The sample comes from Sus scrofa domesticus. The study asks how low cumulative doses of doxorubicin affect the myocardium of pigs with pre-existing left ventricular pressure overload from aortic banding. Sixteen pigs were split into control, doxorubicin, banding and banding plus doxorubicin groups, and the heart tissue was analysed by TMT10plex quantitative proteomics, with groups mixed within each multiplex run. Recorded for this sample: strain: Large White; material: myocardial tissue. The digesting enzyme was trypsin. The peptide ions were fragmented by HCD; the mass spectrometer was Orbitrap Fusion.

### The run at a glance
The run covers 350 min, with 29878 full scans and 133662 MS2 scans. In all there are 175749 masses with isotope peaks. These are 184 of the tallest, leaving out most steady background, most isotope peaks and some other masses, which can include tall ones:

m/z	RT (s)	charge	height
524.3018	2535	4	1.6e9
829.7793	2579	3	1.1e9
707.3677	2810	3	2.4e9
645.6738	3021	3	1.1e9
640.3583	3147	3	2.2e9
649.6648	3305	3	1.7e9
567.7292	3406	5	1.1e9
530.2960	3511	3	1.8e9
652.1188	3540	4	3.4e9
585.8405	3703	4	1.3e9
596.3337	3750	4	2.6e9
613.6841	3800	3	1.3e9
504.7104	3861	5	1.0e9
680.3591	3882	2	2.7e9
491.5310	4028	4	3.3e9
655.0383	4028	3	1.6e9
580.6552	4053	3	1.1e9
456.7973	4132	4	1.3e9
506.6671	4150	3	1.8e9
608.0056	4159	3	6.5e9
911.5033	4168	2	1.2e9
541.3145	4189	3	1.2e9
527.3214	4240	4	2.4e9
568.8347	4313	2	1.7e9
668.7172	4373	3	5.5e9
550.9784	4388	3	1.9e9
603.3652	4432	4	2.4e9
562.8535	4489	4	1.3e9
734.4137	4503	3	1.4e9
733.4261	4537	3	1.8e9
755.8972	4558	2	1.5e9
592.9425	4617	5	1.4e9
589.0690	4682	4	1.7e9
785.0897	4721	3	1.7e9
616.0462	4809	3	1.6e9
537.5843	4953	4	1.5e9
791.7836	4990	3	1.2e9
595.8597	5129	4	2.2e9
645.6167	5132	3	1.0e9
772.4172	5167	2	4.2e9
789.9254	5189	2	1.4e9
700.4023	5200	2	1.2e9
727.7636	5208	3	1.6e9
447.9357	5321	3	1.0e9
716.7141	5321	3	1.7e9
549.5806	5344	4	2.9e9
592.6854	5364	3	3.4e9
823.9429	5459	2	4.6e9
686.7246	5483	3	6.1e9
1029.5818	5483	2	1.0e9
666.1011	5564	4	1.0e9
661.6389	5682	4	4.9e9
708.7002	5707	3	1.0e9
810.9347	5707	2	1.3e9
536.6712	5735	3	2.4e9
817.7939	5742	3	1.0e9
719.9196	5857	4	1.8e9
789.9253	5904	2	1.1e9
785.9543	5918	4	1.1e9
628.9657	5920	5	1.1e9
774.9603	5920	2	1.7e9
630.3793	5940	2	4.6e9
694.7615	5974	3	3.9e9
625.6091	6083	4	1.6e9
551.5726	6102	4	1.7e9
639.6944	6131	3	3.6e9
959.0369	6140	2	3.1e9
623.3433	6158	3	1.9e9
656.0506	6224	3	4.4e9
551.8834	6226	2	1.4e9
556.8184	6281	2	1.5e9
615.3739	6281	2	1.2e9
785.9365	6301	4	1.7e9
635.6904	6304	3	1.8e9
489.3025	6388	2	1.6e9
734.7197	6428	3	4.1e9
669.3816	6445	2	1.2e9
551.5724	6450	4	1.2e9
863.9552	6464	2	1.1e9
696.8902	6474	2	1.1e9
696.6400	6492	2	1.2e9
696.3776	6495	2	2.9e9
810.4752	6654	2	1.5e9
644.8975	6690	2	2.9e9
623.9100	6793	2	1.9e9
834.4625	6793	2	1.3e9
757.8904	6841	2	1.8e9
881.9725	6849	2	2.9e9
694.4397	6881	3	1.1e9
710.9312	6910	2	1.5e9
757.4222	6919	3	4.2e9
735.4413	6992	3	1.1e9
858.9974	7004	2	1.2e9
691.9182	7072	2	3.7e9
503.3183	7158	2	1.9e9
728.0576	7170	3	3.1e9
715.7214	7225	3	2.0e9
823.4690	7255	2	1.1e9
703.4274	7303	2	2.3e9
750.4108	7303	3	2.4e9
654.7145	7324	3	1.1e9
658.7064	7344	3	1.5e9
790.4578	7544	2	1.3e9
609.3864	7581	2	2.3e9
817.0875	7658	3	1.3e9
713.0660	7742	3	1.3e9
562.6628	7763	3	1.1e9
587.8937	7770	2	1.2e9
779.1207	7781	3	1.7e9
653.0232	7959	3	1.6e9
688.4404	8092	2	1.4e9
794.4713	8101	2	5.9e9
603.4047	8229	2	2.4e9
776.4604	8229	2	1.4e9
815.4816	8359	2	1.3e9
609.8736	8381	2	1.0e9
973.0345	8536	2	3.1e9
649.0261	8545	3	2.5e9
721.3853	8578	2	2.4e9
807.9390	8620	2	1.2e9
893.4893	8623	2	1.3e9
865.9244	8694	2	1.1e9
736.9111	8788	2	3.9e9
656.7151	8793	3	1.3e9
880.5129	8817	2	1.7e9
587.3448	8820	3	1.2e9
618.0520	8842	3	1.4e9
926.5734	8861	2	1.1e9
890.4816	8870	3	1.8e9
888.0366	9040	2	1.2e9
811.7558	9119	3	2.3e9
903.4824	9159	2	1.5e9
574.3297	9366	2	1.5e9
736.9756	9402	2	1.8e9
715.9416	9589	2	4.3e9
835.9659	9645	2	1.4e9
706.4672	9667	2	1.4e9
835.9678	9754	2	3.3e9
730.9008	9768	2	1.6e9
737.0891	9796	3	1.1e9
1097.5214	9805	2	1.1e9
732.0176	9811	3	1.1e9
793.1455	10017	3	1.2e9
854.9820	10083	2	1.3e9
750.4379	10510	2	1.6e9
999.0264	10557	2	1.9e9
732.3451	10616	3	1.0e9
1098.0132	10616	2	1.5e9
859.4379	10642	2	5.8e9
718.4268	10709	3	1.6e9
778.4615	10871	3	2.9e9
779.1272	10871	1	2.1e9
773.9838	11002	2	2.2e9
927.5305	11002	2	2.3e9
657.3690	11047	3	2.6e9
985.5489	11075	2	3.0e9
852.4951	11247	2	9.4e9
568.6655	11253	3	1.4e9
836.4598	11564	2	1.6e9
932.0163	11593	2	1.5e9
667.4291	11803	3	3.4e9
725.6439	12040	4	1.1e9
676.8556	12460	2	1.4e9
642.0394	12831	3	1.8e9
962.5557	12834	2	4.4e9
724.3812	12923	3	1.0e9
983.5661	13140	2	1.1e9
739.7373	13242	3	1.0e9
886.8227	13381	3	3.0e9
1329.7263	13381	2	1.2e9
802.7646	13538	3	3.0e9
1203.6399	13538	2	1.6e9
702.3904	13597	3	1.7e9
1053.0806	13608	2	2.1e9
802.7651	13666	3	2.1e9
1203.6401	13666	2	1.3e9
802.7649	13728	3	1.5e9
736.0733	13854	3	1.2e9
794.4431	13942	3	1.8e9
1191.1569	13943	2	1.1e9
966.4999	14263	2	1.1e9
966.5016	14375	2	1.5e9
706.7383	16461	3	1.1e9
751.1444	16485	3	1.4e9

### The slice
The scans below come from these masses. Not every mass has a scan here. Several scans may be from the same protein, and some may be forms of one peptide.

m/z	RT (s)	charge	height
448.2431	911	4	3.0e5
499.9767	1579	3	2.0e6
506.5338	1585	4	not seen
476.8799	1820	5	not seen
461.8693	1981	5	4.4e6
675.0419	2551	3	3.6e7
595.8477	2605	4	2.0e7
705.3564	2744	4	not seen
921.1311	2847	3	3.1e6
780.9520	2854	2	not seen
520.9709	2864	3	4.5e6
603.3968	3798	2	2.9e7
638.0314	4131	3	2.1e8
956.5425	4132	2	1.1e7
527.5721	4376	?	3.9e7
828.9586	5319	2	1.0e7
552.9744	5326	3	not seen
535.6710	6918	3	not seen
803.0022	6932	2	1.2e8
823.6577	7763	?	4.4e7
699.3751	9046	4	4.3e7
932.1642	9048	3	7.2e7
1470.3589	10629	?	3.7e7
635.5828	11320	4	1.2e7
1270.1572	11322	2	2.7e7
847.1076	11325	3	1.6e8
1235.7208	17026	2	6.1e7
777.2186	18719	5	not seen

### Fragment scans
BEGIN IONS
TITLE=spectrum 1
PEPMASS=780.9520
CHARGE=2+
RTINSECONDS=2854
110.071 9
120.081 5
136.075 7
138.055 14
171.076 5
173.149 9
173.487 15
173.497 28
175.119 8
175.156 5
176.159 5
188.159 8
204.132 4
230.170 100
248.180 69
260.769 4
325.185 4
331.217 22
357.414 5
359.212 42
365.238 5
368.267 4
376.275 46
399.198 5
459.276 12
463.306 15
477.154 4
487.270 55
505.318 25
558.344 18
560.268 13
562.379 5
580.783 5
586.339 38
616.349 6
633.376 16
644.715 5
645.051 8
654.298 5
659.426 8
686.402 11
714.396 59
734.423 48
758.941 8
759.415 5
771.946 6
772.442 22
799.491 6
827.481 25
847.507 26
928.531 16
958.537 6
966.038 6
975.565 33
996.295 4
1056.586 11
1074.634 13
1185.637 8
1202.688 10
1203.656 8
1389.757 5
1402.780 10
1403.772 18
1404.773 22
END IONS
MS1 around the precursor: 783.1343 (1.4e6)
Peak labels:
y1 +K[TMT6plex] 376.275
y2 +E 505.318
y3 +Q 633.376
y4 +T 734.423
y5 +I 847.507
y6 +Q 975.565
y7 +V 1074.634
y8 +Q 1202.688
b1 +[TMT6plex]-E 359.212
b2 +Q 487.270
b3 +V 586.339
b4 +Q 714.396
b5 +I 827.481
b6 +T 928.531
b7 +Q 1056.586
b8 +E 1185.637
y3-NH3 616.349
y6-NH3 958.537
a1 331.217
a2 459.276
a3 558.344
a4 686.402
a5 799.491
precursor-H2O 2+ 771.946
precursor-NH3 2+ 772.442
whole tag 230.170
Potential peptides:
1. [TMT6plex]-EQVQITQEK[TMT6plex]	almost certain
Protein: Titin (A0A8D1CN76)

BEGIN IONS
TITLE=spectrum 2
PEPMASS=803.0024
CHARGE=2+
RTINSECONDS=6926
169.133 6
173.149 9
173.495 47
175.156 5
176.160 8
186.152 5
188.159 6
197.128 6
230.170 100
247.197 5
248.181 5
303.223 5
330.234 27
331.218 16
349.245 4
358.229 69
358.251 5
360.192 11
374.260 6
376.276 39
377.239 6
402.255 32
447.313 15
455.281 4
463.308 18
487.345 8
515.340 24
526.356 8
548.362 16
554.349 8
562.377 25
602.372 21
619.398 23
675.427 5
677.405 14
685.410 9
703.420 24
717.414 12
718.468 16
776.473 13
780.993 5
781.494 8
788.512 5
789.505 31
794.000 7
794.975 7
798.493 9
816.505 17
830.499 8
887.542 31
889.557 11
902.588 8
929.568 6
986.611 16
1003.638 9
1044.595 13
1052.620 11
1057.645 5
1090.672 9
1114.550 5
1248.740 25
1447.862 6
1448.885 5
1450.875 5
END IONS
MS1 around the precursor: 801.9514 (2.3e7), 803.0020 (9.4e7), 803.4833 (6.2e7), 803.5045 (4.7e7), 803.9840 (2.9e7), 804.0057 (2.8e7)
Peak labels:
y1 +K[TMT6plex] 376.276
y2 +A 447.313
y3 +T 548.362
y4 +A 619.398
y5 +V 718.468
y6 +A 789.505
y7 +I 902.588
y8 +T 1003.638
y9 +S 1090.672
b1 +[TMT6plex]-T 331.218
b2 +A 402.255
b3 +L 515.340
b4 +S 602.372
b5 +T 703.420
b6 +I 816.505
b7 +A 887.542
b8 +V 986.611
b9 +A 1057.645
b5-H2O 685.410
b6-H2O 798.493
a1 303.223
a2 374.260
a3 487.345
a5 675.427
a6 788.512
precursor-H2O 2+ 794.000
whole tag 230.170
Potential peptides:
1. [TMT6plex]-TALSTIAVATAK[TMT6plex]	almost certain
Protein: Titin (A0A8D1CN76)
Another precursor seems to contribute: [TMT6plex]-QPVYIVDVSK[TMT6plex], 2+, precursor 803.48. Ions: b2 455.281, y2 463.308, b3 554.349, y3 562.377, y4 677.405, b4 717.414, y5 776.473, b5 830.499, y6 889.557, b6 929.568, b7 1044.595, y7 1052.620, y9 1248.740

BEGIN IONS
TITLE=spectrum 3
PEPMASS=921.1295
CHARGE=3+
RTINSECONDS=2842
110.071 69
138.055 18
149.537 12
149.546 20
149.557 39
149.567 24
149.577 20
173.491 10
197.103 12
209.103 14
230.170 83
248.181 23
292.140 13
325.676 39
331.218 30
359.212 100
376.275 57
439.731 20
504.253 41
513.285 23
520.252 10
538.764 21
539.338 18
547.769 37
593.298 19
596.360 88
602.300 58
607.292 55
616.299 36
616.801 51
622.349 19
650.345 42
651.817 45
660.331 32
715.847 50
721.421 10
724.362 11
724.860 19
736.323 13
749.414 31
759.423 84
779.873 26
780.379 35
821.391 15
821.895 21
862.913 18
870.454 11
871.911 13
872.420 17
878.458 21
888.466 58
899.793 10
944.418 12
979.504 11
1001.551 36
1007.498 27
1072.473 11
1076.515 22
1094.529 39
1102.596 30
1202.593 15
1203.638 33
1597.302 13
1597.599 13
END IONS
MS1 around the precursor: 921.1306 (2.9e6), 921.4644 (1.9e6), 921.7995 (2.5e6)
Peak labels:
y1 +K[TMT6plex] 376.275
y2 +Y 539.338
y3 +G 596.360
y4 +Y 759.423
y5 +E 888.466
y6 +L 1001.551
y7 +T 1102.596
y8 +T 1203.638
b1 +[TMT6plex]-E 359.212
b3 +PG 513.285
b4 +H 650.345
b4 2+ 325.676
b5 +V 749.414
b6 +E 878.458
b6 2+ 439.731
b7 +E 1007.498
b7 2+ 504.253
b8 +S 1094.529
b8 2+ 547.769
b9 2+ +H 616.299
b10 2+ +A 651.817
b11 2+ +Q 715.847
b12 2+ +Q 779.873
y5-H2O 870.454
b8-H2O 1076.515
b8-H2O 2+ 538.764
b9-H2O 2+ 607.292
b13-H2O 2+ 821.391
b14-H2O 2+ 871.911
a1 331.218
a4 622.349
a5 721.421
a7 979.504
int(HA) 209.103
int(PGH) 292.140
int(PGHVE) 520.252
Imm-H 110.071
whole tag 230.170
b9 2+ 13C 616.801
b12 2+ 13C 780.379
b13-H2O 2+ 13C 821.895
b14-H2O 2+ 13C 872.420
Potential peptides:
1. [TMT6plex]-EPGHVEESHAQQTTLEYGYK[TMT6plex]	almost certain
Protein: Titin (A0A8D1CN76)

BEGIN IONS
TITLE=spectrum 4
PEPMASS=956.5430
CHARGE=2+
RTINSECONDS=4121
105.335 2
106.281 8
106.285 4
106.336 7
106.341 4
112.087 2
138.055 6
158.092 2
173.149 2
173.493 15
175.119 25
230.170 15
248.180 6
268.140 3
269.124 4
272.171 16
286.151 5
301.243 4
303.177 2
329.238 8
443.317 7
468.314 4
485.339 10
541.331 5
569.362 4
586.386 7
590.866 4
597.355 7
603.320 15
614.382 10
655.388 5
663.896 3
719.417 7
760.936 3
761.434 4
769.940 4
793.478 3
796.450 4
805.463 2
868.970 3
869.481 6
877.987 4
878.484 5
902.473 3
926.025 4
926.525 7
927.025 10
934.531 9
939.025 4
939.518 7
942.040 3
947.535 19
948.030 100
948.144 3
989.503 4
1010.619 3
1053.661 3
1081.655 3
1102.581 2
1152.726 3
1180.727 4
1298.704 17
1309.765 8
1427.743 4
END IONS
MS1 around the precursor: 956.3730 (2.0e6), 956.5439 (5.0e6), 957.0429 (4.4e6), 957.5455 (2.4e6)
Peak labels:
y1 +R 175.119
y2 +Q 303.177
y5 +QTA 603.320
y8 +AVE 902.473
y9 +S 989.503
y10 +I 1102.581
y12 +PV 1298.704
y13 +E 1427.743
b1 +[TMT6plex]-V 329.238
b2 +R 485.339
b3 +E 614.382
b7 1010.619
b8 +A 1081.655
b8 2+ 541.331
b9 +V 1180.727
b9 2+ 590.866
b10 +E 1309.765
b10 2+ 655.388
b11 2+ +Q 719.417
b12 2+ +T 769.940
b13 2+ +A 805.463
b14 2+ +Q 869.481
y1-NH3 158.092
y2-NH3 286.151
b2-NH3 468.314
b3-NH3 597.355
b5-NH3 793.478
b12-H2O 2+ 760.936
b12-NH3 2+ 761.434
b13-H2O 2+ 796.450
a1 301.243
a3 586.386
a8 1053.661
a9 1152.726
precursor-H2O 2+ 947.535
precursor-NH3 2+ 948.030
Imm-R-NH3 112.087
whole tag 230.170
Potential peptides:
1. [TMT6plex]-VREPVISAVEQTAQR	almost certain
Protein: Titin (A0A8D1CN76)

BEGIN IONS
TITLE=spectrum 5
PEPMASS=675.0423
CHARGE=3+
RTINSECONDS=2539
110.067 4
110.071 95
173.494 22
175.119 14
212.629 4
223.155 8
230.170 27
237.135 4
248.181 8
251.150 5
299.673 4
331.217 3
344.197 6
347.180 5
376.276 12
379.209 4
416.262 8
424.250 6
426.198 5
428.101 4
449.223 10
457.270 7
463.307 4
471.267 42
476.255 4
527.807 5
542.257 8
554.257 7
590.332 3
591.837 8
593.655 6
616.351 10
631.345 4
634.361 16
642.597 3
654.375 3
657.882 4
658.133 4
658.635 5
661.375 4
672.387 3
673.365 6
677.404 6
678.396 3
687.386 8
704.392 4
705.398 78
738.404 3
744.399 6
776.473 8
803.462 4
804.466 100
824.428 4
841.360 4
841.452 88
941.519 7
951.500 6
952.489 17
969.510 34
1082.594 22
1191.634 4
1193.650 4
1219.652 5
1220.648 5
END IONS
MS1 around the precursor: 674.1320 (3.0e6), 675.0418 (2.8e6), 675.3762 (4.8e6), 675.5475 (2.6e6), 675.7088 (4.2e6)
Peak labels:
y1 +R 175.119
y3 +QI 416.262
y5 +QE 673.365
y6 +A 744.399
y7 +P 841.452
y8 +Q 969.510
y9 +I 1082.594
y10 +H 1219.652
b1 +[TMT6plex]-T 331.217
b4 +TTT 634.361
b5 +A 705.398
b6 +V 804.466
b7 +H 941.519
b7 2+ 471.267
b8 2+ +I 527.807
b9 2+ +Q 591.837
y7-NH3 824.428
y8-H2O 951.500
y8-NH3 952.489
y8-H2O 2+ 476.255
b4-H2O 616.351
b5-H2O 687.386
a5 677.404
a6 776.473
int(HI-CO) 223.155
int(VH) 237.135
int(HI) 251.150
int(HIQ) 379.209
int(PAQE) 426.198
int(PAQEQ) 554.257
Imm-H 110.071
whole tag 230.170
y10 13C 1220.648
Potential peptides:
1. [TMT6plex]-TTTTAVHIQPAQEQIR	almost certain
Protein: Titin (A0A8D1CN76)

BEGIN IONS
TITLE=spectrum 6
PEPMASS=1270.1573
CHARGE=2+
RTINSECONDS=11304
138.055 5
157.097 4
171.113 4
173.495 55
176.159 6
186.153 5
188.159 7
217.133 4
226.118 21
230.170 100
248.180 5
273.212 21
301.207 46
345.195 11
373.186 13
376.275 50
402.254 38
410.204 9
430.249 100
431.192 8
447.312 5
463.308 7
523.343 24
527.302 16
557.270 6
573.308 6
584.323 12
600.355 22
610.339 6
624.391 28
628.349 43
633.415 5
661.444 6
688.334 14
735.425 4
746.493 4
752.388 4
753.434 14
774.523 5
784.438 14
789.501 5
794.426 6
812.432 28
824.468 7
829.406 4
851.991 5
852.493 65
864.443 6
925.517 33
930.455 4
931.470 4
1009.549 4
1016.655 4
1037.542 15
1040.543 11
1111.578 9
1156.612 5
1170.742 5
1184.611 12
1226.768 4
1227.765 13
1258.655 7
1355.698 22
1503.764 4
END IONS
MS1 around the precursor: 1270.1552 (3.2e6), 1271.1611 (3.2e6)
Peak labels:
y1 +K[TMT6plex] 376.275
y2 +F 523.343
y3 +T 624.391
y4 +E 753.434
y5 +A 824.468
y6 +T 925.517
y7 +D 1040.543
y8 +A 1111.578
y9 +F 1258.655
y10 +P 1355.698
y13 2+ +PQF 864.443
b1 +[TMT6plex]-A 301.207
b2 +E 430.249
b3 +P 527.302
b4 +T 628.349
b6 +PS 812.432
b8 +PQ 1037.542
b9 +F 1184.611
y4-H2O 735.425
b4-H2O 610.339
b6-H2O 794.426
a1 273.212
a2 402.254
a4 600.355
a6 784.438
a8 1009.549
a9 1156.612
int(PQ) 226.118
int(PQF) 373.186
int(PSPQ) 410.204
int(PFAD) 431.192
int(PSPQF) 557.270
whole tag 230.170
Potential peptides:
1. [TMT6plex]-AEPTPSPQFPFADTAETFK[TMT6plex]	almost certain
Protein: Titin (A0A8D1CN76)

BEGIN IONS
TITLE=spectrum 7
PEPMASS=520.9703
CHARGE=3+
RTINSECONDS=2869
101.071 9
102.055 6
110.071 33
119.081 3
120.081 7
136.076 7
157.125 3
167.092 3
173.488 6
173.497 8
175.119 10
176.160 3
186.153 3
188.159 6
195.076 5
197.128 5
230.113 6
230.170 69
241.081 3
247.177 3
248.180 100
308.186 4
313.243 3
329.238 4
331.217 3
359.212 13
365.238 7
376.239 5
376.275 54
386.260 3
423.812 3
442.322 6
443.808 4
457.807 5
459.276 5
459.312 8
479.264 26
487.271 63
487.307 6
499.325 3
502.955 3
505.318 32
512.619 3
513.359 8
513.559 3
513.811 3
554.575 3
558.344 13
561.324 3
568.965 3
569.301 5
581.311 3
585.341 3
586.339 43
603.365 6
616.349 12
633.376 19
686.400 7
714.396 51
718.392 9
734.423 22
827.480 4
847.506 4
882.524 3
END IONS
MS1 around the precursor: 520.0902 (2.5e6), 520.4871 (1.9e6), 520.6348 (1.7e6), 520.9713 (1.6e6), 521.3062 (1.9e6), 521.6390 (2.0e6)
Same neutral mass as scan 1, in a different charge state and at about the same time. The peaks in common include scan 1's b3, b4, b5, y1, y2, y3, y4 and y5.
Peak labels:
y1 +K[TMT6plex] 376.275
y2 +E 505.318
y3 +Q 633.376
y4 +T 734.423
y5 +I 847.506
b1 +[TMT6plex]-E 359.212
b2 +Q 487.271
b3 +V 586.339
b4 +Q 714.396
b5 +I 827.480
y2-H2O 487.307
y3-NH3 616.349
y3-H2O 2+ 308.186
a1 331.217
a2 459.276
a3 558.344
a4 686.400
int(TQ) 230.113
Imm-Q 101.071
Imm-E 102.055
whole tag 230.170
Potential peptides:
1. [TMT6plex]-EQVQITQEK[TMT6plex]	almost certain
Protein: Titin (A0A8D1CN76)

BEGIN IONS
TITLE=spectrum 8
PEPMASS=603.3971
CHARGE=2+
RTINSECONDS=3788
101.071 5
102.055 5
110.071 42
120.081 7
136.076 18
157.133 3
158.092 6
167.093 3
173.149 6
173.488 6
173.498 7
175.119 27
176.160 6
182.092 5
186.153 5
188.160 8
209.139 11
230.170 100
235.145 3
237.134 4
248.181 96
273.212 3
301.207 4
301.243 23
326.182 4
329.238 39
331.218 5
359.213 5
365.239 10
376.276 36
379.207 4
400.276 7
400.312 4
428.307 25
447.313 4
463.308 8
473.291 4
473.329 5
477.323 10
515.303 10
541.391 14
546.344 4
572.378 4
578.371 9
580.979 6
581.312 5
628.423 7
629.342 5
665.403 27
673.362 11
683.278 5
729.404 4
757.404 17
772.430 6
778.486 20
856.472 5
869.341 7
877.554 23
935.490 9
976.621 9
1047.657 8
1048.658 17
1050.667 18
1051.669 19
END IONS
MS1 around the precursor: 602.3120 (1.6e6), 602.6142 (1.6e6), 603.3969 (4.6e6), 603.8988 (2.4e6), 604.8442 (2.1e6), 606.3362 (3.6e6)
Peak labels:
y1 +K[TMT6plex] 376.276
y2 +T 477.323
y3 +T 578.371
y4 +S 665.403
y5 +I 778.486
y6 +V 877.554
b1 +[TMT6plex]-V 329.238
b2 +V 428.307
b3 +I 541.391
b4 +S 628.423
a1 301.243
a2 400.312
whole tag 230.170
Potential peptides:
1. [TMT6plex]-VVISTTK[TMT6plex]	almost certain
Protein: Titin (A0A8D1CN76)

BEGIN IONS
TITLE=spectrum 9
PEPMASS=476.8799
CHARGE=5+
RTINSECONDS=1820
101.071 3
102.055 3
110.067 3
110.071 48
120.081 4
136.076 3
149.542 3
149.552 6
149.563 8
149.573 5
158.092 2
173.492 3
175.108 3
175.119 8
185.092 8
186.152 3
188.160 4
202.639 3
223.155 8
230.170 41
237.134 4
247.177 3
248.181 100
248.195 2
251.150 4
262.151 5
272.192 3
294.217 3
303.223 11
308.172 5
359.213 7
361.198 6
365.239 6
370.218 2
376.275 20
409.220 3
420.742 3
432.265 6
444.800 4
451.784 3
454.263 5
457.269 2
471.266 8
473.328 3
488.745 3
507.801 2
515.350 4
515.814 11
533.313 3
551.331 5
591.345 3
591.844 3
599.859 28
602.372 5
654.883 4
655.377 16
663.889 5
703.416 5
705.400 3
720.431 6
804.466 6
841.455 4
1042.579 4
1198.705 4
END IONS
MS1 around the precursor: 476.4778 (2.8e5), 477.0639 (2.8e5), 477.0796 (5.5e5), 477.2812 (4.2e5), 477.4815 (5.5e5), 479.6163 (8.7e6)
Against scan 5, the neutral mass is about 357.26 Da heavier. The peaks in common include that scan's b5, b6 and b7 2+. Shifted by that mass: scan 5's y7 to 1198.705 (y8 here).
Peak labels:
y1 +K[TMT6plex] 376.275
y5 2+ 451.784
y6 2+ +Q 515.814
y7 2+ +A 551.331
y8 +P 1198.705
y8 2+ 599.859
y9 2+ +Q 663.889
y10 2+ +I 720.431
b2 +[TMT6plex]-TT 432.265
b3 +T 533.313
b5 +TA 705.400
b6 +V 804.466
b7 2+ +H 471.266
y2-NH3 515.350
y8-NH3 2+ 591.345
y9-H2O 2+ 654.883
y9-NH3 2+ 655.377
a1 303.223
int(AVH) 308.172
int(TAVH) 409.220
Imm-Q 101.071
Imm-E 102.055
Imm-H 110.071
whole tag 230.170
y8-NH3 2+ 13C 591.844
Potential peptides:
1. [TMT6plex]-TTTTAVHIQPAQEQIRK[TMT6plex]	almost certain
Protein: Titin (A0A8D1CN76)

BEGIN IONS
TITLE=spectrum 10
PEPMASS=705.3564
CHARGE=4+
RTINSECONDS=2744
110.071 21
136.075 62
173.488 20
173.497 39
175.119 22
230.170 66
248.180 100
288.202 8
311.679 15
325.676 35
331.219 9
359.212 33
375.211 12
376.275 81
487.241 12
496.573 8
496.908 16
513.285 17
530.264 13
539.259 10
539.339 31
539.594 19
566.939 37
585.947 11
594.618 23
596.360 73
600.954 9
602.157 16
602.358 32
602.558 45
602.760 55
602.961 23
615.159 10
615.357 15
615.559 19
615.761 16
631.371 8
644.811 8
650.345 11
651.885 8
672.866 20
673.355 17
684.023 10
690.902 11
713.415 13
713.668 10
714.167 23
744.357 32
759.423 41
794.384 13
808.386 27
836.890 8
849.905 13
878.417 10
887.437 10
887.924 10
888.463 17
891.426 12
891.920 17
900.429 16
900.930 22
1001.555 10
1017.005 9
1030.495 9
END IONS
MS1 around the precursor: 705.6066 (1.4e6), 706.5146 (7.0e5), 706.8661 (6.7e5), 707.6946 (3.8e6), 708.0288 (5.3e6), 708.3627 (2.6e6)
Compared with scan 3, this peptide measures about 57.03 Da heavier. Shared peaks include that scan's b4, b4 2+, y1, y2, y3, y4, y5 and y6. Shifted by that mass, divided by the ion's charge: that scan's b9 2+ to 644.811, b11 2+ to 744.357, b12 2+ to 808.386.
Peak labels:
y1 +K[TMT6plex] 376.275
y2 +Y 539.339
y3 +G 596.360
y4 +Y 759.423
y5 +E 888.463
y6 +L 1001.555
b1 +[TMT6plex]-E 359.212
b3 +PG 513.285
b4 +H 650.345
b4 2+ 325.676
b5 2+ +V 375.211
b9 2+ 644.811
b11 2+ +AQ 744.357
b11 3+ 496.573
b12 2+ +Q 808.386
b12 3+ 539.259
b16 2+ 1030.495
b13-H2O 2+ 849.905
b14-H2O 2+ 900.429
a1 331.219
Imm-H 110.071
Imm-Y 136.075
whole tag 230.170
b12 3+ 13C 539.594
b14-H2O 2+ 13C 900.930
Potential peptides:
1. [TMT6plex]-EPGHVEESH[Carbamidomethyl]AQQTTLEYGYK[TMT6plex]	more likely than not
Protein: Titin (A0A8D1CN76), if the peptide is right

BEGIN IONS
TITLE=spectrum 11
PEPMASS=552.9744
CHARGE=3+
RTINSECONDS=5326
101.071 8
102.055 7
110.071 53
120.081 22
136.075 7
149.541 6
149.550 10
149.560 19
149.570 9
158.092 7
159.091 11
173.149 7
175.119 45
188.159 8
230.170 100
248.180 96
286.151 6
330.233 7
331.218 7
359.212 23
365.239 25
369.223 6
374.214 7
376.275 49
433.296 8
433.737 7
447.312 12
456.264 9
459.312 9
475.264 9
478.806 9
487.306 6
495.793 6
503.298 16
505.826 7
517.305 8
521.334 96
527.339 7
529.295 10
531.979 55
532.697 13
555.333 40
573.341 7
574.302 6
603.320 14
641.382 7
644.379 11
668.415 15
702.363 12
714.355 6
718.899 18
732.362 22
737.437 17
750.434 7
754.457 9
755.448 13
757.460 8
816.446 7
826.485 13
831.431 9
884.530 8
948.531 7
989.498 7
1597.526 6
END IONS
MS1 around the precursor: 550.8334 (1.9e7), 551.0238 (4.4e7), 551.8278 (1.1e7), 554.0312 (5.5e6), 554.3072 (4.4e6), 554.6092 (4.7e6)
Against scan 4, this peptide measures about 255.17 Da lighter. The peaks in common include scan 4's y1, y5 and y9. Shifted by that mass: scan 4's b3 to 359.212 (b1 here), b7 to 755.448 (b5 here), b8 to 826.485 (b6 here).
Peak labels:
y1 +R 175.119
y3 +AQ 374.214
y4 +T 475.264
y5 +Q 603.320
y6 +E 732.362
y7 +V 831.431
y9 +SA 989.498
b1 +[TMT6plex]-E 359.212
b2 +P 456.264
b3 +V 555.333
b4 +I 668.415
b5 +S 755.448
b6 +A 826.485
y1-NH3 158.092
y2-NH3 286.151
y6-H2O 714.355
b5-H2O 737.437
a1 331.218
a3 527.339
Imm-Q 101.071
Imm-E 102.055
whole tag 230.170
Potential peptides:
1. [TMT6plex]-EPVISAVEQTAQR	almost certain
Protein: Titin (A0A8D1CN76)

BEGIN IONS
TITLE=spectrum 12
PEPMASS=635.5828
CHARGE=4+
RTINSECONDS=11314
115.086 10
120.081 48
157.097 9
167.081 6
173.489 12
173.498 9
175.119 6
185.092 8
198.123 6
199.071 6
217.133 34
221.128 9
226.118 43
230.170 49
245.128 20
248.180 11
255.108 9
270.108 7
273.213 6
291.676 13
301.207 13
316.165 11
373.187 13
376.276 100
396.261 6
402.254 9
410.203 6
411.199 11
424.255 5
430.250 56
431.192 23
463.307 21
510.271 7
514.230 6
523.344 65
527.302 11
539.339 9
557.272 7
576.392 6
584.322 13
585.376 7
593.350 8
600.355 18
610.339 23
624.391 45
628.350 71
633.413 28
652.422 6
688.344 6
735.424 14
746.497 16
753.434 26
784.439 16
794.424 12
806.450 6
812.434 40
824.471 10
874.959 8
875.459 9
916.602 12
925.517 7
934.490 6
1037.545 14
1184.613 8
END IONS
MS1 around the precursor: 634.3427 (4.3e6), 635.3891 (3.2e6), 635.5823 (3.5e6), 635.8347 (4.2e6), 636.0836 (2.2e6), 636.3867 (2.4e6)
The same neutral mass as scan 6, in a different charge state and at about the same time. Recurring here: scan 6's b8, b9, y1, y2, y3, y4, y5 and y6.
Peak labels:
y1 +K[TMT6plex] 376.276
y2 +F 523.344
y3 +T 624.391
y4 +E 753.434
y5 +A 824.471
y6 +T 925.517
b1 +[TMT6plex]-A 301.207
b2 +E 430.250
b3 +P 527.302
b4 +T 628.350
b6 +PS 812.434
b8 +PQ 1037.545
b9 +F 1184.613
y4-H2O 735.424
b4-H2O 610.339
b6-H2O 794.424
a1 273.213
a2 402.254
a4 600.355
a6 784.439
int(PS-CO) 157.097
int(PS-H2O) 167.081
int(PS) 185.092
int(PQ-CO) 198.123
int(FP-CO) 217.133
int(PQ) 226.118
int(FP) 245.128
int(PFA) 316.165
int(PQF) 373.187
int(PSPQ) 410.203
int(PFAD) 431.192
int(PSPQF) 557.272
int(PQFPFA) 688.344
Imm-F 120.081
whole tag 230.170
Potential peptides:
1. [TMT6plex]-AEPTPSPQFPFADTAETFK[TMT6plex]	almost certain
Protein: Titin (A0A8D1CN76)

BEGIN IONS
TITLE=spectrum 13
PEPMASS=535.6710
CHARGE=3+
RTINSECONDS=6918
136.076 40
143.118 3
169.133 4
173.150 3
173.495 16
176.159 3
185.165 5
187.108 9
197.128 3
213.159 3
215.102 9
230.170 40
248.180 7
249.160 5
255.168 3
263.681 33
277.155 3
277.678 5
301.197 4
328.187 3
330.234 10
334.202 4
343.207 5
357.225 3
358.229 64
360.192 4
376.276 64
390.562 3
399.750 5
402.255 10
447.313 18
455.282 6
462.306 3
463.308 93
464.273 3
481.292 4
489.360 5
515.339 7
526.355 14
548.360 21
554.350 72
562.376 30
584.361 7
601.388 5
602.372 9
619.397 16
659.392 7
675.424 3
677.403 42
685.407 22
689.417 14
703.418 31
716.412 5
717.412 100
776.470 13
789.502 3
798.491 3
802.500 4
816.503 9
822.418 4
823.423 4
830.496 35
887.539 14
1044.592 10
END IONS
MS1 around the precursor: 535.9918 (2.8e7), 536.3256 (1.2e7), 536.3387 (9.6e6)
The same neutral mass as scan 2, at another charge and at about the same time. Recurring here: that scan's b5, b6, b7, y1, y2, y3, y4 and y6.
Peak labels:
y1 +K[TMT6plex] 376.276
y2 +A 447.313
y3 +T 548.360
y4 +A 619.397
y6 +AV 789.502
b2 +[TMT6plex]-TA 402.255
b3 +L 515.339
b4 +S 602.372
b5 +T 703.418
b6 +I 816.503
b7 +A 887.539
y4-H2O 601.388
y4-H2O 2+ 301.197
b4-H2O 584.361
b5-H2O 685.407
b6-H2O 798.491
a5 675.424
whole tag 230.170
Potential peptides:
1. [TMT6plex]-TALSTIAVATAK[TMT6plex]	almost certain
Protein: Titin (A0A8D1CN76)
Another precursor seems to contribute: [TMT6plex]-QPVYIVDVSK[TMT6plex], 3+, precursor 535.99. Ions: b2 455.282, y2 463.308, b3 554.350, y3 562.376, y4 677.403, b4 717.412, y5 776.470, b5 830.496, b7 1044.592

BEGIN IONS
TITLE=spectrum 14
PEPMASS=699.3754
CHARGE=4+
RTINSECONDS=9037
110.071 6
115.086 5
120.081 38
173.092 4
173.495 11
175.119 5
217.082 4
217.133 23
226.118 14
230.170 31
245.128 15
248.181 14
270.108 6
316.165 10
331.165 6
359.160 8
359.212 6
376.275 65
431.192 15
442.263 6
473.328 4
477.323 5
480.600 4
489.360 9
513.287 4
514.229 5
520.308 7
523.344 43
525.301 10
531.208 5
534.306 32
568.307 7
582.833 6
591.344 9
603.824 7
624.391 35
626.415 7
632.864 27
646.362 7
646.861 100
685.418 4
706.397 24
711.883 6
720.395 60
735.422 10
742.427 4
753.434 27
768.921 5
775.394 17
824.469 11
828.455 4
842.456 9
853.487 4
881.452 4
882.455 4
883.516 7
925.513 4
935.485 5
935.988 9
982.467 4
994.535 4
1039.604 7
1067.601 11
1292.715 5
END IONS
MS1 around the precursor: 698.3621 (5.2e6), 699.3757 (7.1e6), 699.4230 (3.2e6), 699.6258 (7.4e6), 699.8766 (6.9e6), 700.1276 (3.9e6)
Compared with scan 12, this peptide measures about 255.17 Da heavier. Recurring here: that scan's y1, y2, y3, y4, y5 and y6. Moved by the same mass: that scan's b2 to 685.418 (b4 here), b4 to 883.516 (b6 here), b6 to 1067.601 (b8 here), b8 to 1292.715 (b10 here).
Peak labels:
y1 +K[TMT6plex] 376.275
y2 +F 523.344
y3 +T 624.391
y4 +E 753.434
y5 +A 824.469
y6 +T 925.513
b4 685.418
b6 +PT 883.516
b6 2+ 442.263
b8 +PS 1067.601
b8 2+ 534.306
b9 2+ +P 582.833
b10 +Q 1292.715
b10 2+ 646.861
b11 2+ +F 720.395
b12 2+ +P 768.921
b13 2+ +F 842.456
b15 2+ +AD 935.485
y4-H2O 735.422
b8-H2O 2+ 525.301
b11-NH3 2+ 711.883
a8 1039.604
int(TA) 173.092
int(DT) 217.082
int(FP-CO) 217.133
int(PQ) 226.118
int(FP) 245.128
int(PFA) 316.165
int(PFAD) 431.192
Imm-F 120.081
whole tag 230.170
b15 2+ 13C 935.988
Potential peptides:
1. [TMT6plex]-VRAEPTPSPQFPFADTAETFK[TMT6plex]	almost certain
Protein: Titin (A0A8D1CN76)

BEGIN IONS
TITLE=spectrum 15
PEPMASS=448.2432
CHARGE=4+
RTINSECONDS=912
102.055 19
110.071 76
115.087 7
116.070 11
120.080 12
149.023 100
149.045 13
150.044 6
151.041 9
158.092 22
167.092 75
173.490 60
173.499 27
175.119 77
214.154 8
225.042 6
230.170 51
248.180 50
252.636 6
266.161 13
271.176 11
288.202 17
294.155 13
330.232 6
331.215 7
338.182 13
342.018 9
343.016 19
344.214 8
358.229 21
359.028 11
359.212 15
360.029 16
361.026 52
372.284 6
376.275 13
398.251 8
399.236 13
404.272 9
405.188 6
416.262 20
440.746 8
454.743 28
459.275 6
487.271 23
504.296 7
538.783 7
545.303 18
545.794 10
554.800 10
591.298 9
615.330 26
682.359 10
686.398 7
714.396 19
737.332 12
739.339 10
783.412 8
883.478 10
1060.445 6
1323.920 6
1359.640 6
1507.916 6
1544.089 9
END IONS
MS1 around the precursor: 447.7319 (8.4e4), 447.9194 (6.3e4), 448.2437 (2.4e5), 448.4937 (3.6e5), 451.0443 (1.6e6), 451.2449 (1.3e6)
Peak labels:
y1 +R 175.119
y2 +I 288.202
y3 +Q 416.262
y4 +E 545.303
y5 +H 682.359
y6 +T 783.412
y8 2+ +H[Carbamidomethyl]V 538.783
b1 +[TMT6plex]-Q 358.229
b2 +E 487.271
b3 +Q 615.330
b4 +V 714.396
b5 2+ +H[Carbamidomethyl] 454.743
b7 2+ +VT 554.800
y1-NH3 158.092
y2-NH3 271.176
y3-H2O 398.251
y3-NH3 399.236
b7-H2O 2+ 545.794
a1 330.232
a2 459.275
a4 686.398
int(VTH) 338.182
Imm-E 102.055
Imm-H 110.071
whole tag 230.170
Potential peptides:
1. [TMT6plex]-QEQVH[Carbamidomethyl]VTHEQIR	highly likely
Protein: Titin (A0A8D1CN76)

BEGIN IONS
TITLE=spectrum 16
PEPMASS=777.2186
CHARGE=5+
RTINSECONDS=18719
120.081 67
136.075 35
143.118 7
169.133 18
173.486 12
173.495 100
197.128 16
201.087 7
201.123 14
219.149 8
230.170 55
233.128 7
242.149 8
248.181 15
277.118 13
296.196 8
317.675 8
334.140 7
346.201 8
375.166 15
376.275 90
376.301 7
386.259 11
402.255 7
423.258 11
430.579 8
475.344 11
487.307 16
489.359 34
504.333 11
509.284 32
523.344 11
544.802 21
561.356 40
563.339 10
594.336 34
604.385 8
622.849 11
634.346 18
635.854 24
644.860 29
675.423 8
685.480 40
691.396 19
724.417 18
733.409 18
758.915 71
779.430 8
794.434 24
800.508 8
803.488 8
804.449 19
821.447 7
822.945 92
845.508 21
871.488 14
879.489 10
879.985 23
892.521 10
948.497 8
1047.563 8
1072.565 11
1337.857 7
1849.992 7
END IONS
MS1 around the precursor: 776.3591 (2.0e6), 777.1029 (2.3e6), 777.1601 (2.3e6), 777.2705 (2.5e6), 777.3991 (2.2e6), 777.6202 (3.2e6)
Peak labels:
y1 +K[TMT6plex] 376.275
y2 +V 475.344
y3 +E 604.385
y4 +A 675.423
y6 +GA 803.488
b3 +[TMT6plex]-YGI 563.339
b4 +Q 691.396
b6 +EQ 948.497
b7 +V 1047.563
int(AVA) 242.149
Imm-F 120.081
Imm-Y 136.075
whole tag 230.170
Potential peptides:
1. [TMT6plex]-YGIQEQVTISGAAGAAASVSASAAFAAGAVATGAAEVK[TMT6plex]	about even
Protein: Titin (A0A8D1CN76), if the peptide is right
Another precursor seems to contribute: [TMT6plex]-TVGM[Oxidation]VAGDEESYEVFADLFDPVIK[TMT6plex], 4+, precursor 777.15. Ions: b3 487.307, y2 489.359, b4 634.346, y4 685.480, b5 733.409, y5 800.508, b6 804.449

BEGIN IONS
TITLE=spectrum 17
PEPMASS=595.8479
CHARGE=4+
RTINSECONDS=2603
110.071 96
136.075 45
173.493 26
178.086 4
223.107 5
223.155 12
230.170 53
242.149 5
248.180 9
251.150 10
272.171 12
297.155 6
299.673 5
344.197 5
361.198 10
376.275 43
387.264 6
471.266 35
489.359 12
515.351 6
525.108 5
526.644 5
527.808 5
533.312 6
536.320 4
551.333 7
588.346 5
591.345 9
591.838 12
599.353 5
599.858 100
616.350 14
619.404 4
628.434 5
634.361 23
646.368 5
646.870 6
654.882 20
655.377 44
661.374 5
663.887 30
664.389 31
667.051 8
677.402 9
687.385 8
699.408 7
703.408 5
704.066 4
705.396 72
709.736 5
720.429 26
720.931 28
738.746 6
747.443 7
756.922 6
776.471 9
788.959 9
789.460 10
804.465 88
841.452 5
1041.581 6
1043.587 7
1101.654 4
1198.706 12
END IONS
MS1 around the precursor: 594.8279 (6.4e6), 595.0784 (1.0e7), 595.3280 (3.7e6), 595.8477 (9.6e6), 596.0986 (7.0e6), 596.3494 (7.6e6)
Same neutral mass as scan 9, at another charge, but 13 min later. Recurring here: that scan's b6, b7 2+, y1, y7 2+, y8, y8 2+, y9 2+ and y10 2+.
Peak labels:
y1 +K[TMT6plex] 376.275
y4 2+ +QIR 387.264
y7 +AQE 1101.654
y7 2+ 551.333
y8 +P 1198.706
y8 2+ 599.858
y9 2+ +Q 663.887
y10 2+ +I 720.429
y11 2+ +H 788.959
b3 +[TMT6plex]-TTT 533.312
b4 +T 634.361
b5 +A 705.396
b6 +V 804.465
b7 2+ +H 471.266
b8 2+ +I 527.808
b9 2+ +Q 591.838
y2-NH3 515.351
y3-NH3 628.434
y9-H2O 2+ 654.882
y9-NH3 2+ 655.377
b4-H2O 616.350
b5-H2O 687.385
a5 677.402
a6 776.471
precursor-H2O 4+ 591.345
int(HI-CO) 223.155
int(IQ) 242.149
int(HI) 251.150
int(QPA) 297.155
Imm-H 110.071
whole tag 230.170
y9 2+ 13C 664.389
y10 2+ 13C 720.931
y11 2+ 13C 789.460
Potential peptides:
1. [TMT6plex]-TTTTAVHIQPAQEQIRK[TMT6plex]	almost certain
Protein: Titin (A0A8D1CN76)

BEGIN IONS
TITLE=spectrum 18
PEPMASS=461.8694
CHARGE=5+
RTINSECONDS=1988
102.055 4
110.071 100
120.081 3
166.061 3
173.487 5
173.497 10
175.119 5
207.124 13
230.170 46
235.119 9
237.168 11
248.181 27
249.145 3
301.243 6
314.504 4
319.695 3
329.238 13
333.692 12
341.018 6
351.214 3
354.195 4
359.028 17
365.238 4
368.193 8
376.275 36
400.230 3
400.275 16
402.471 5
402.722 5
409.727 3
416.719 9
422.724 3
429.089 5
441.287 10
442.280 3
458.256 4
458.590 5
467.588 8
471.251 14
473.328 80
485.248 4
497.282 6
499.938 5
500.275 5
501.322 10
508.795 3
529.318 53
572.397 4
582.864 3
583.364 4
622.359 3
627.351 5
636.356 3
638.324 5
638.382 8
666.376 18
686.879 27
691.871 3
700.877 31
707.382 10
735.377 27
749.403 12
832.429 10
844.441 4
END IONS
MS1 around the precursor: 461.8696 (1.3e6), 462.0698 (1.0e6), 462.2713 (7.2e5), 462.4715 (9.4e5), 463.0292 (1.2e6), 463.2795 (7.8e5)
Peak labels:
y1 +K[TMT6plex] 376.275
y2 +P 473.328
y2 2+ 237.168
y3 +V 572.397
b1 +[TMT6plex]-V 329.238
b2 +A 400.275
b3 +E 529.318
b4 +H 666.376
b4 2+ 333.692
b7 2+ +PPR 508.795
b10 2+ +PAS 636.356
b11 2+ +E 700.877
b11 3+ 467.588
b12 2+ +P 749.403
b12 3+ 499.938
b10-H2O 2+ 627.351
b11-H2O 2+ 691.871
a1 301.243
a3 501.322
a4 638.382
int(HP-CO) 207.124
int(HP) 235.119
int(PPR) 351.214
int(PRPASE) 638.324
Imm-E 102.055
Imm-H 110.071
whole tag 230.170
b12 3+ 13C 500.275
Potential peptides:
1. [TMT6plex]-VAEHPPRPASEPHVVPK[TMT6plex]	almost certain
Protein: Titin (A0A8D1CN76)

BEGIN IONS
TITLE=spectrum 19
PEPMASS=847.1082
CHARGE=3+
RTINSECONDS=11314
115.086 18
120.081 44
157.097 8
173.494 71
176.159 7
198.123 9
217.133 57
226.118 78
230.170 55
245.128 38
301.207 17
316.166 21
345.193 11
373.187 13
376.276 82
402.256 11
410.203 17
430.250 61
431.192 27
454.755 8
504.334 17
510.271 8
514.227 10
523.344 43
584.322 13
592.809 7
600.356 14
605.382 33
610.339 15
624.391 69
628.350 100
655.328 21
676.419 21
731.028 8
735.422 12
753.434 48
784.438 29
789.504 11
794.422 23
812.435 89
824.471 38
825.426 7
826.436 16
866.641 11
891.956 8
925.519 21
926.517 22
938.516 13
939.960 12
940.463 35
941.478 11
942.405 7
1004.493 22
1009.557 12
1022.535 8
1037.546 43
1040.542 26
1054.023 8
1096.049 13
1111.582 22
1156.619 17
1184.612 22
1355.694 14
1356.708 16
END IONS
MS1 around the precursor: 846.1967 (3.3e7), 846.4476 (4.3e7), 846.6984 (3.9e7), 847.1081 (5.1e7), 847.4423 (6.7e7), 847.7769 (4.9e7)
Same neutral mass as scan 12, at another charge and at about the same time. Shared peaks include that scan's b8, b9, y1, y2, y3, y4, y5 and y6.
Peak labels:
y1 +K[TMT6plex] 376.276
y2 +F 523.344
y3 +T 624.391
y4 +E 753.434
y5 +A 824.471
y6 +T 925.519
y7 +D 1040.542
y8 +A 1111.582
y10 +PF 1355.694
b1 +[TMT6plex]-A 301.207
b2 +E 430.250
b4 +PT 628.350
b6 +PS 812.435
b8 +PQ 1037.546
b9 +F 1184.612
y4-H2O 735.422
y7-H2O 1022.535
b4-H2O 610.339
b6-H2O 794.422
a2 402.256
a4 600.356
a6 784.438
a8 1009.557
a9 1156.619
int(PQ-CO) 198.123
int(FP-CO) 217.133
int(PQ) 226.118
int(FP) 245.128
int(PFA) 316.166
int(PQF) 373.187
int(PSPQ) 410.203
int(PFAD) 431.192
Imm-F 120.081
whole tag 230.170
y6 13C 926.517
y10 13C 1356.708
Potential peptides:
1. [TMT6plex]-AEPTPSPQFPFADTAETFK[TMT6plex]	almost certain
Protein: Titin (A0A8D1CN76)

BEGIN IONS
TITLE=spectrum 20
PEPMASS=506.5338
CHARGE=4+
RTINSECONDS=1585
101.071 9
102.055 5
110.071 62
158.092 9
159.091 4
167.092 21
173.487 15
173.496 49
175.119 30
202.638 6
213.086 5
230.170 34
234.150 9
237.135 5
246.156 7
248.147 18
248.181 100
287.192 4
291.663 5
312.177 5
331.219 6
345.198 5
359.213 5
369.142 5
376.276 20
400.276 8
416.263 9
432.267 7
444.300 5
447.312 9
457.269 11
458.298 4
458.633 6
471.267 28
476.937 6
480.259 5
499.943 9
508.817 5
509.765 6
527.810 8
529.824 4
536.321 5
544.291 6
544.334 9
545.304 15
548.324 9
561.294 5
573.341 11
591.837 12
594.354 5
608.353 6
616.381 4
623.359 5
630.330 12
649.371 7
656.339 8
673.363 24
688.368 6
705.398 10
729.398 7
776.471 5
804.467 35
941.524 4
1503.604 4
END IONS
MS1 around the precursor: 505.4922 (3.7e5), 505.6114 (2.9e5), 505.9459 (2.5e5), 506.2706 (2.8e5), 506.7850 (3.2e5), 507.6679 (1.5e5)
The same neutral mass as scan 5, at another charge, but 16 min earlier. The peaks in common include scan 5's b6, b7, b7 2+, b8 2+, b9 2+, y1, y3 and y5.
Peak labels:
y1 +R 175.119
y3 +QI 416.263
y4 +E 545.304
y5 +Q 673.363
b1 +[TMT6plex]-T 331.219
b2 +T 432.267
b5 +TTA 705.398
b6 +V 804.467
b7 +H 941.524
b7 2+ 471.267
b8 2+ +I 527.810
b9 2+ +Q 591.837
y1-NH3 158.092
y5-NH3 656.339
a6 776.471
Imm-Q 101.071
Imm-E 102.055
Imm-H 110.071
whole tag 230.170
Potential peptides:
1. [TMT6plex]-TTTTAVHIQPAQEQIR	almost certain
Protein: Titin (A0A8D1CN76)

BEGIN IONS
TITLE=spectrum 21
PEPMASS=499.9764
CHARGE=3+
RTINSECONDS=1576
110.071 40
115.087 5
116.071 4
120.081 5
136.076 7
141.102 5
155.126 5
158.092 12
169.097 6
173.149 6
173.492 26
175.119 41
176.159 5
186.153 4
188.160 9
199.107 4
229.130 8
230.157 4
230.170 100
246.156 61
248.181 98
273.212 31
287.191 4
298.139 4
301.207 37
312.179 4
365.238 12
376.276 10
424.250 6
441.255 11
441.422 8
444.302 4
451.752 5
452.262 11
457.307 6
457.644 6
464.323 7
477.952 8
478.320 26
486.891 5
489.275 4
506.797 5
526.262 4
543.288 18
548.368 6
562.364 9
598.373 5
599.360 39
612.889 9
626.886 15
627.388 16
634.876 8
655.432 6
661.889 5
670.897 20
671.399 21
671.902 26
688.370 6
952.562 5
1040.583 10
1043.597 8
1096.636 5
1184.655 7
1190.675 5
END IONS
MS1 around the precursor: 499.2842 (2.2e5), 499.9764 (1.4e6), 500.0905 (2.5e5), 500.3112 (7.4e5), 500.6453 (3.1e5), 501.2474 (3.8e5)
Peak labels:
y1 +R 175.119
y2 +A 246.156
y5 +PAE 543.288
y9 2+ 599.360
b1 +[TMT6plex]-A 301.207
b4 +PTV 598.373
b5 2+ +K[TMT6plex] 478.320
b7 2+ +PA 562.364
b8 2+ +E 626.886
y1-NH3 158.092
y2-NH3 229.130
y5-NH3 526.262
a1 273.212
int(PAE) 298.139
int(PTVK[TMT6plex]) 655.432
whole tag 230.170
b8 2+ 13C 627.388
Potential peptides:
1. [TMT6plex]-APTVK[TMT6plex]PAEAR	almost certain
Protein: Titin (A0A8D1CN76)

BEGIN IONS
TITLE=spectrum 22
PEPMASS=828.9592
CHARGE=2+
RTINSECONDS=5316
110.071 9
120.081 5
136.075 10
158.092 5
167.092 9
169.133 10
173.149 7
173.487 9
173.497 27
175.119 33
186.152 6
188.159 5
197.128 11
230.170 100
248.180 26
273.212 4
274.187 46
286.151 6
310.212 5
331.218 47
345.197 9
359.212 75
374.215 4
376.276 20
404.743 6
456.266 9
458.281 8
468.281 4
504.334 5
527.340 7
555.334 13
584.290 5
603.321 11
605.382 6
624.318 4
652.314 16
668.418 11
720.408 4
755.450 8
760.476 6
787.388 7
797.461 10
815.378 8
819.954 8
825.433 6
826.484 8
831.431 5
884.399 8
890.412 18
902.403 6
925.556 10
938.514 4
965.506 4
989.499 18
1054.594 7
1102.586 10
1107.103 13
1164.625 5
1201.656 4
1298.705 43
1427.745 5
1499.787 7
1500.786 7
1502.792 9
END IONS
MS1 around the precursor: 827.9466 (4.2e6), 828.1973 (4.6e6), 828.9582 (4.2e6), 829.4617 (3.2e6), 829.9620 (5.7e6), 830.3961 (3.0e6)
The same neutral mass as scan 11, in a different charge state and at about the same time. Recurring here: scan 11's b4, b5, b6, y1, y3, y5, y7 and y9.
Peak labels:
y1 +R 175.119
y3 +AQ 374.215
y5 +QT 603.321
y7 +VE 831.431
y9 +SA 989.499
y10 +I 1102.586
y11 +V 1201.656
y12 +P 1298.705
b1 +[TMT6plex]-E 359.212
b2 +P 456.266
b3 +V 555.334
b4 +I 668.418
b5 +S 755.450
b6 +A 826.484
b7 +V 925.556
b8 +E 1054.594
y1-NH3 158.092
y2-NH3 286.151
a1 331.218
a3 527.340
precursor-H2O 2+ 819.954
int(PV-CO) 169.133
int(PV) 197.128
int(PVI) 310.212
int(PVISA) 468.281
whole tag 230.170
Potential peptides:
1. [TMT6plex]-EPVISAVEQTAQR	almost certain
Protein: Titin (A0A8D1CN76)

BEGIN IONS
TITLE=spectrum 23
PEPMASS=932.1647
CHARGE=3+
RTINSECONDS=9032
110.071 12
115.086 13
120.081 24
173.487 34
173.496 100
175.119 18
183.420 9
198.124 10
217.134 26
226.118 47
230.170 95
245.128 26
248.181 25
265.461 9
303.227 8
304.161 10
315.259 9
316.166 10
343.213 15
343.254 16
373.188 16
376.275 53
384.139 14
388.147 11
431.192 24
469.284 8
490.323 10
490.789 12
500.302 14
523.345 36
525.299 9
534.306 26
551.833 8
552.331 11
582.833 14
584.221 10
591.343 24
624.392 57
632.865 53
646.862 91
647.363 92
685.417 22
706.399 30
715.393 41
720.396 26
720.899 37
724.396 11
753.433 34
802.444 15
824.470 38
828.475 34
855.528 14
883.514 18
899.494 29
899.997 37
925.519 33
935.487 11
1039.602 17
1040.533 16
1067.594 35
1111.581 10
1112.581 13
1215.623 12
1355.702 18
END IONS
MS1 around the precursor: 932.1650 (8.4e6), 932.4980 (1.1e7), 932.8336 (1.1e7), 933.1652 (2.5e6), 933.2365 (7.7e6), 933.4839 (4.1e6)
The same neutral mass as scan 14, at another charge and at about the same time. Recurring here: that scan's b11 2+, b15 2+, y1, y2, y3, y4, y5 and y6.
Peak labels:
y1 +K[TMT6plex] 376.275
y2 +F 523.345
y3 +T 624.392
y4 +E 753.433
y5 +A 824.470
y6 +T 925.519
y8 +AD 1111.581
y10 +PF 1355.702
b4 685.417
b4 2+ 343.213
b6 +PT 883.514
b7 2+ +P 490.789
b8 +S 1067.594
b8 2+ 534.306
b9 2+ +P 582.833
b10 2+ +Q 646.862
b11 2+ +F 720.396
b15 2+ 935.487
b8-H2O 2+ 525.299
a6 855.528
a8 1039.602
int(PFA) 316.166
int(PQF) 373.188
int(PFAD) 431.192
Imm-F 120.081
whole tag 230.170
b10 2+ 13C 647.363
b11 2+ 13C 720.899
y8 13C 1112.581
Potential peptides:
1. [TMT6plex]-VRAEPTPSPQFPFADTAETFK[TMT6plex]	almost certain
Protein: Titin (A0A8D1CN76)
Another precursor seems to contribute: [TMT6plex]-AAQSQLSQGDLVVAIDGVNTDTM[Oxidation]THLEAQNK[TMT6plex], 4+, precursor 932.99. Ions: b3 500.302, b5 715.393, b6 828.475, b10 1215.623

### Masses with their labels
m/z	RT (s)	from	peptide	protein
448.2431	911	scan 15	[TMT6plex]-QEQVH[Carbamidomethyl]VTHEQIR	Titin (A0A8D1CN76)
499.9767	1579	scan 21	[TMT6plex]-APTVK[TMT6plex]PAEAR	Titin (A0A8D1CN76)
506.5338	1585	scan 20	[TMT6plex]-TTTTAVHIQPAQEQIR	Titin (A0A8D1CN76)
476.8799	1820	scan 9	[TMT6plex]-TTTTAVHIQPAQEQIRK[TMT6plex]	Titin (A0A8D1CN76)
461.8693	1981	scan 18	[TMT6plex]-VAEHPPRPASEPHVVPK[TMT6plex]	Titin (A0A8D1CN76)
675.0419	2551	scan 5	[TMT6plex]-TTTTAVHIQPAQEQIR	Titin (A0A8D1CN76)
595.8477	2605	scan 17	[TMT6plex]-TTTTAVHIQPAQEQIRK[TMT6plex]	Titin (A0A8D1CN76)
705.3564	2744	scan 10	[TMT6plex]-EPGHVEESH[Carbamidomethyl]AQQTTLEYGYK[TMT6plex] (uncertain)	Titin (A0A8D1CN76), if the peptide is right
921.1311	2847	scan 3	[TMT6plex]-EPGHVEESHAQQTTLEYGYK[TMT6plex]	Titin (A0A8D1CN76)
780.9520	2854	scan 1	[TMT6plex]-EQVQITQEK[TMT6plex]	Titin (A0A8D1CN76)
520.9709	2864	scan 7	[TMT6plex]-EQVQITQEK[TMT6plex]	Titin (A0A8D1CN76)
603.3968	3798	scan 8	[TMT6plex]-VVISTTK[TMT6plex]	Titin (A0A8D1CN76)
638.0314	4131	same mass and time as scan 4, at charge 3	[TMT6plex]-VREPVISAVEQTAQR	Titin (A0A8D1CN76)
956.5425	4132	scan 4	[TMT6plex]-VREPVISAVEQTAQR	Titin (A0A8D1CN76)
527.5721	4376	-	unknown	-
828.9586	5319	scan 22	[TMT6plex]-EPVISAVEQTAQR	Titin (A0A8D1CN76)
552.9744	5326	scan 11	[TMT6plex]-EPVISAVEQTAQR	Titin (A0A8D1CN76)
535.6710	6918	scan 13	[TMT6plex]-TALSTIAVATAK[TMT6plex]	Titin (A0A8D1CN76)
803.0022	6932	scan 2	[TMT6plex]-TALSTIAVATAK[TMT6plex]	Titin (A0A8D1CN76)
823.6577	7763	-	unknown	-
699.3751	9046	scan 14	[TMT6plex]-VRAEPTPSPQFPFADTAETFK[TMT6plex]	Titin (A0A8D1CN76)
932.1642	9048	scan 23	[TMT6plex]-VRAEPTPSPQFPFADTAETFK[TMT6plex]	Titin (A0A8D1CN76)
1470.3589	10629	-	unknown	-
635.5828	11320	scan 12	[TMT6plex]-AEPTPSPQFPFADTAETFK[TMT6plex]	Titin (A0A8D1CN76)
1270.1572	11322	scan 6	[TMT6plex]-AEPTPSPQFPFADTAETFK[TMT6plex]	Titin (A0A8D1CN76)
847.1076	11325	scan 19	[TMT6plex]-AEPTPSPQFPFADTAETFK[TMT6plex]	Titin (A0A8D1CN76)
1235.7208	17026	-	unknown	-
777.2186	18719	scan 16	[TMT6plex]-YGIQEQVTISGAAGAAASVSASAAFAAGAVATGAAEVK[TMT6plex] (uncertain)	Titin (A0A8D1CN76), if the peptide is right

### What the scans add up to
- Scans 1, 2, 3, 4, 5, 6, 7, 8, 9, 11, 12, 13, 14, 15, 17, 18, 19, 20, 21, 22 and 23: 13 peptides of Titin (A0A8D1CN76). These scans cover residues 426-457, 491-502, 513-519, 582-590, 598-609, 663-682, 690-706 and 805-835 of its 27023 residues. Scans 10 and 16 may belong here too.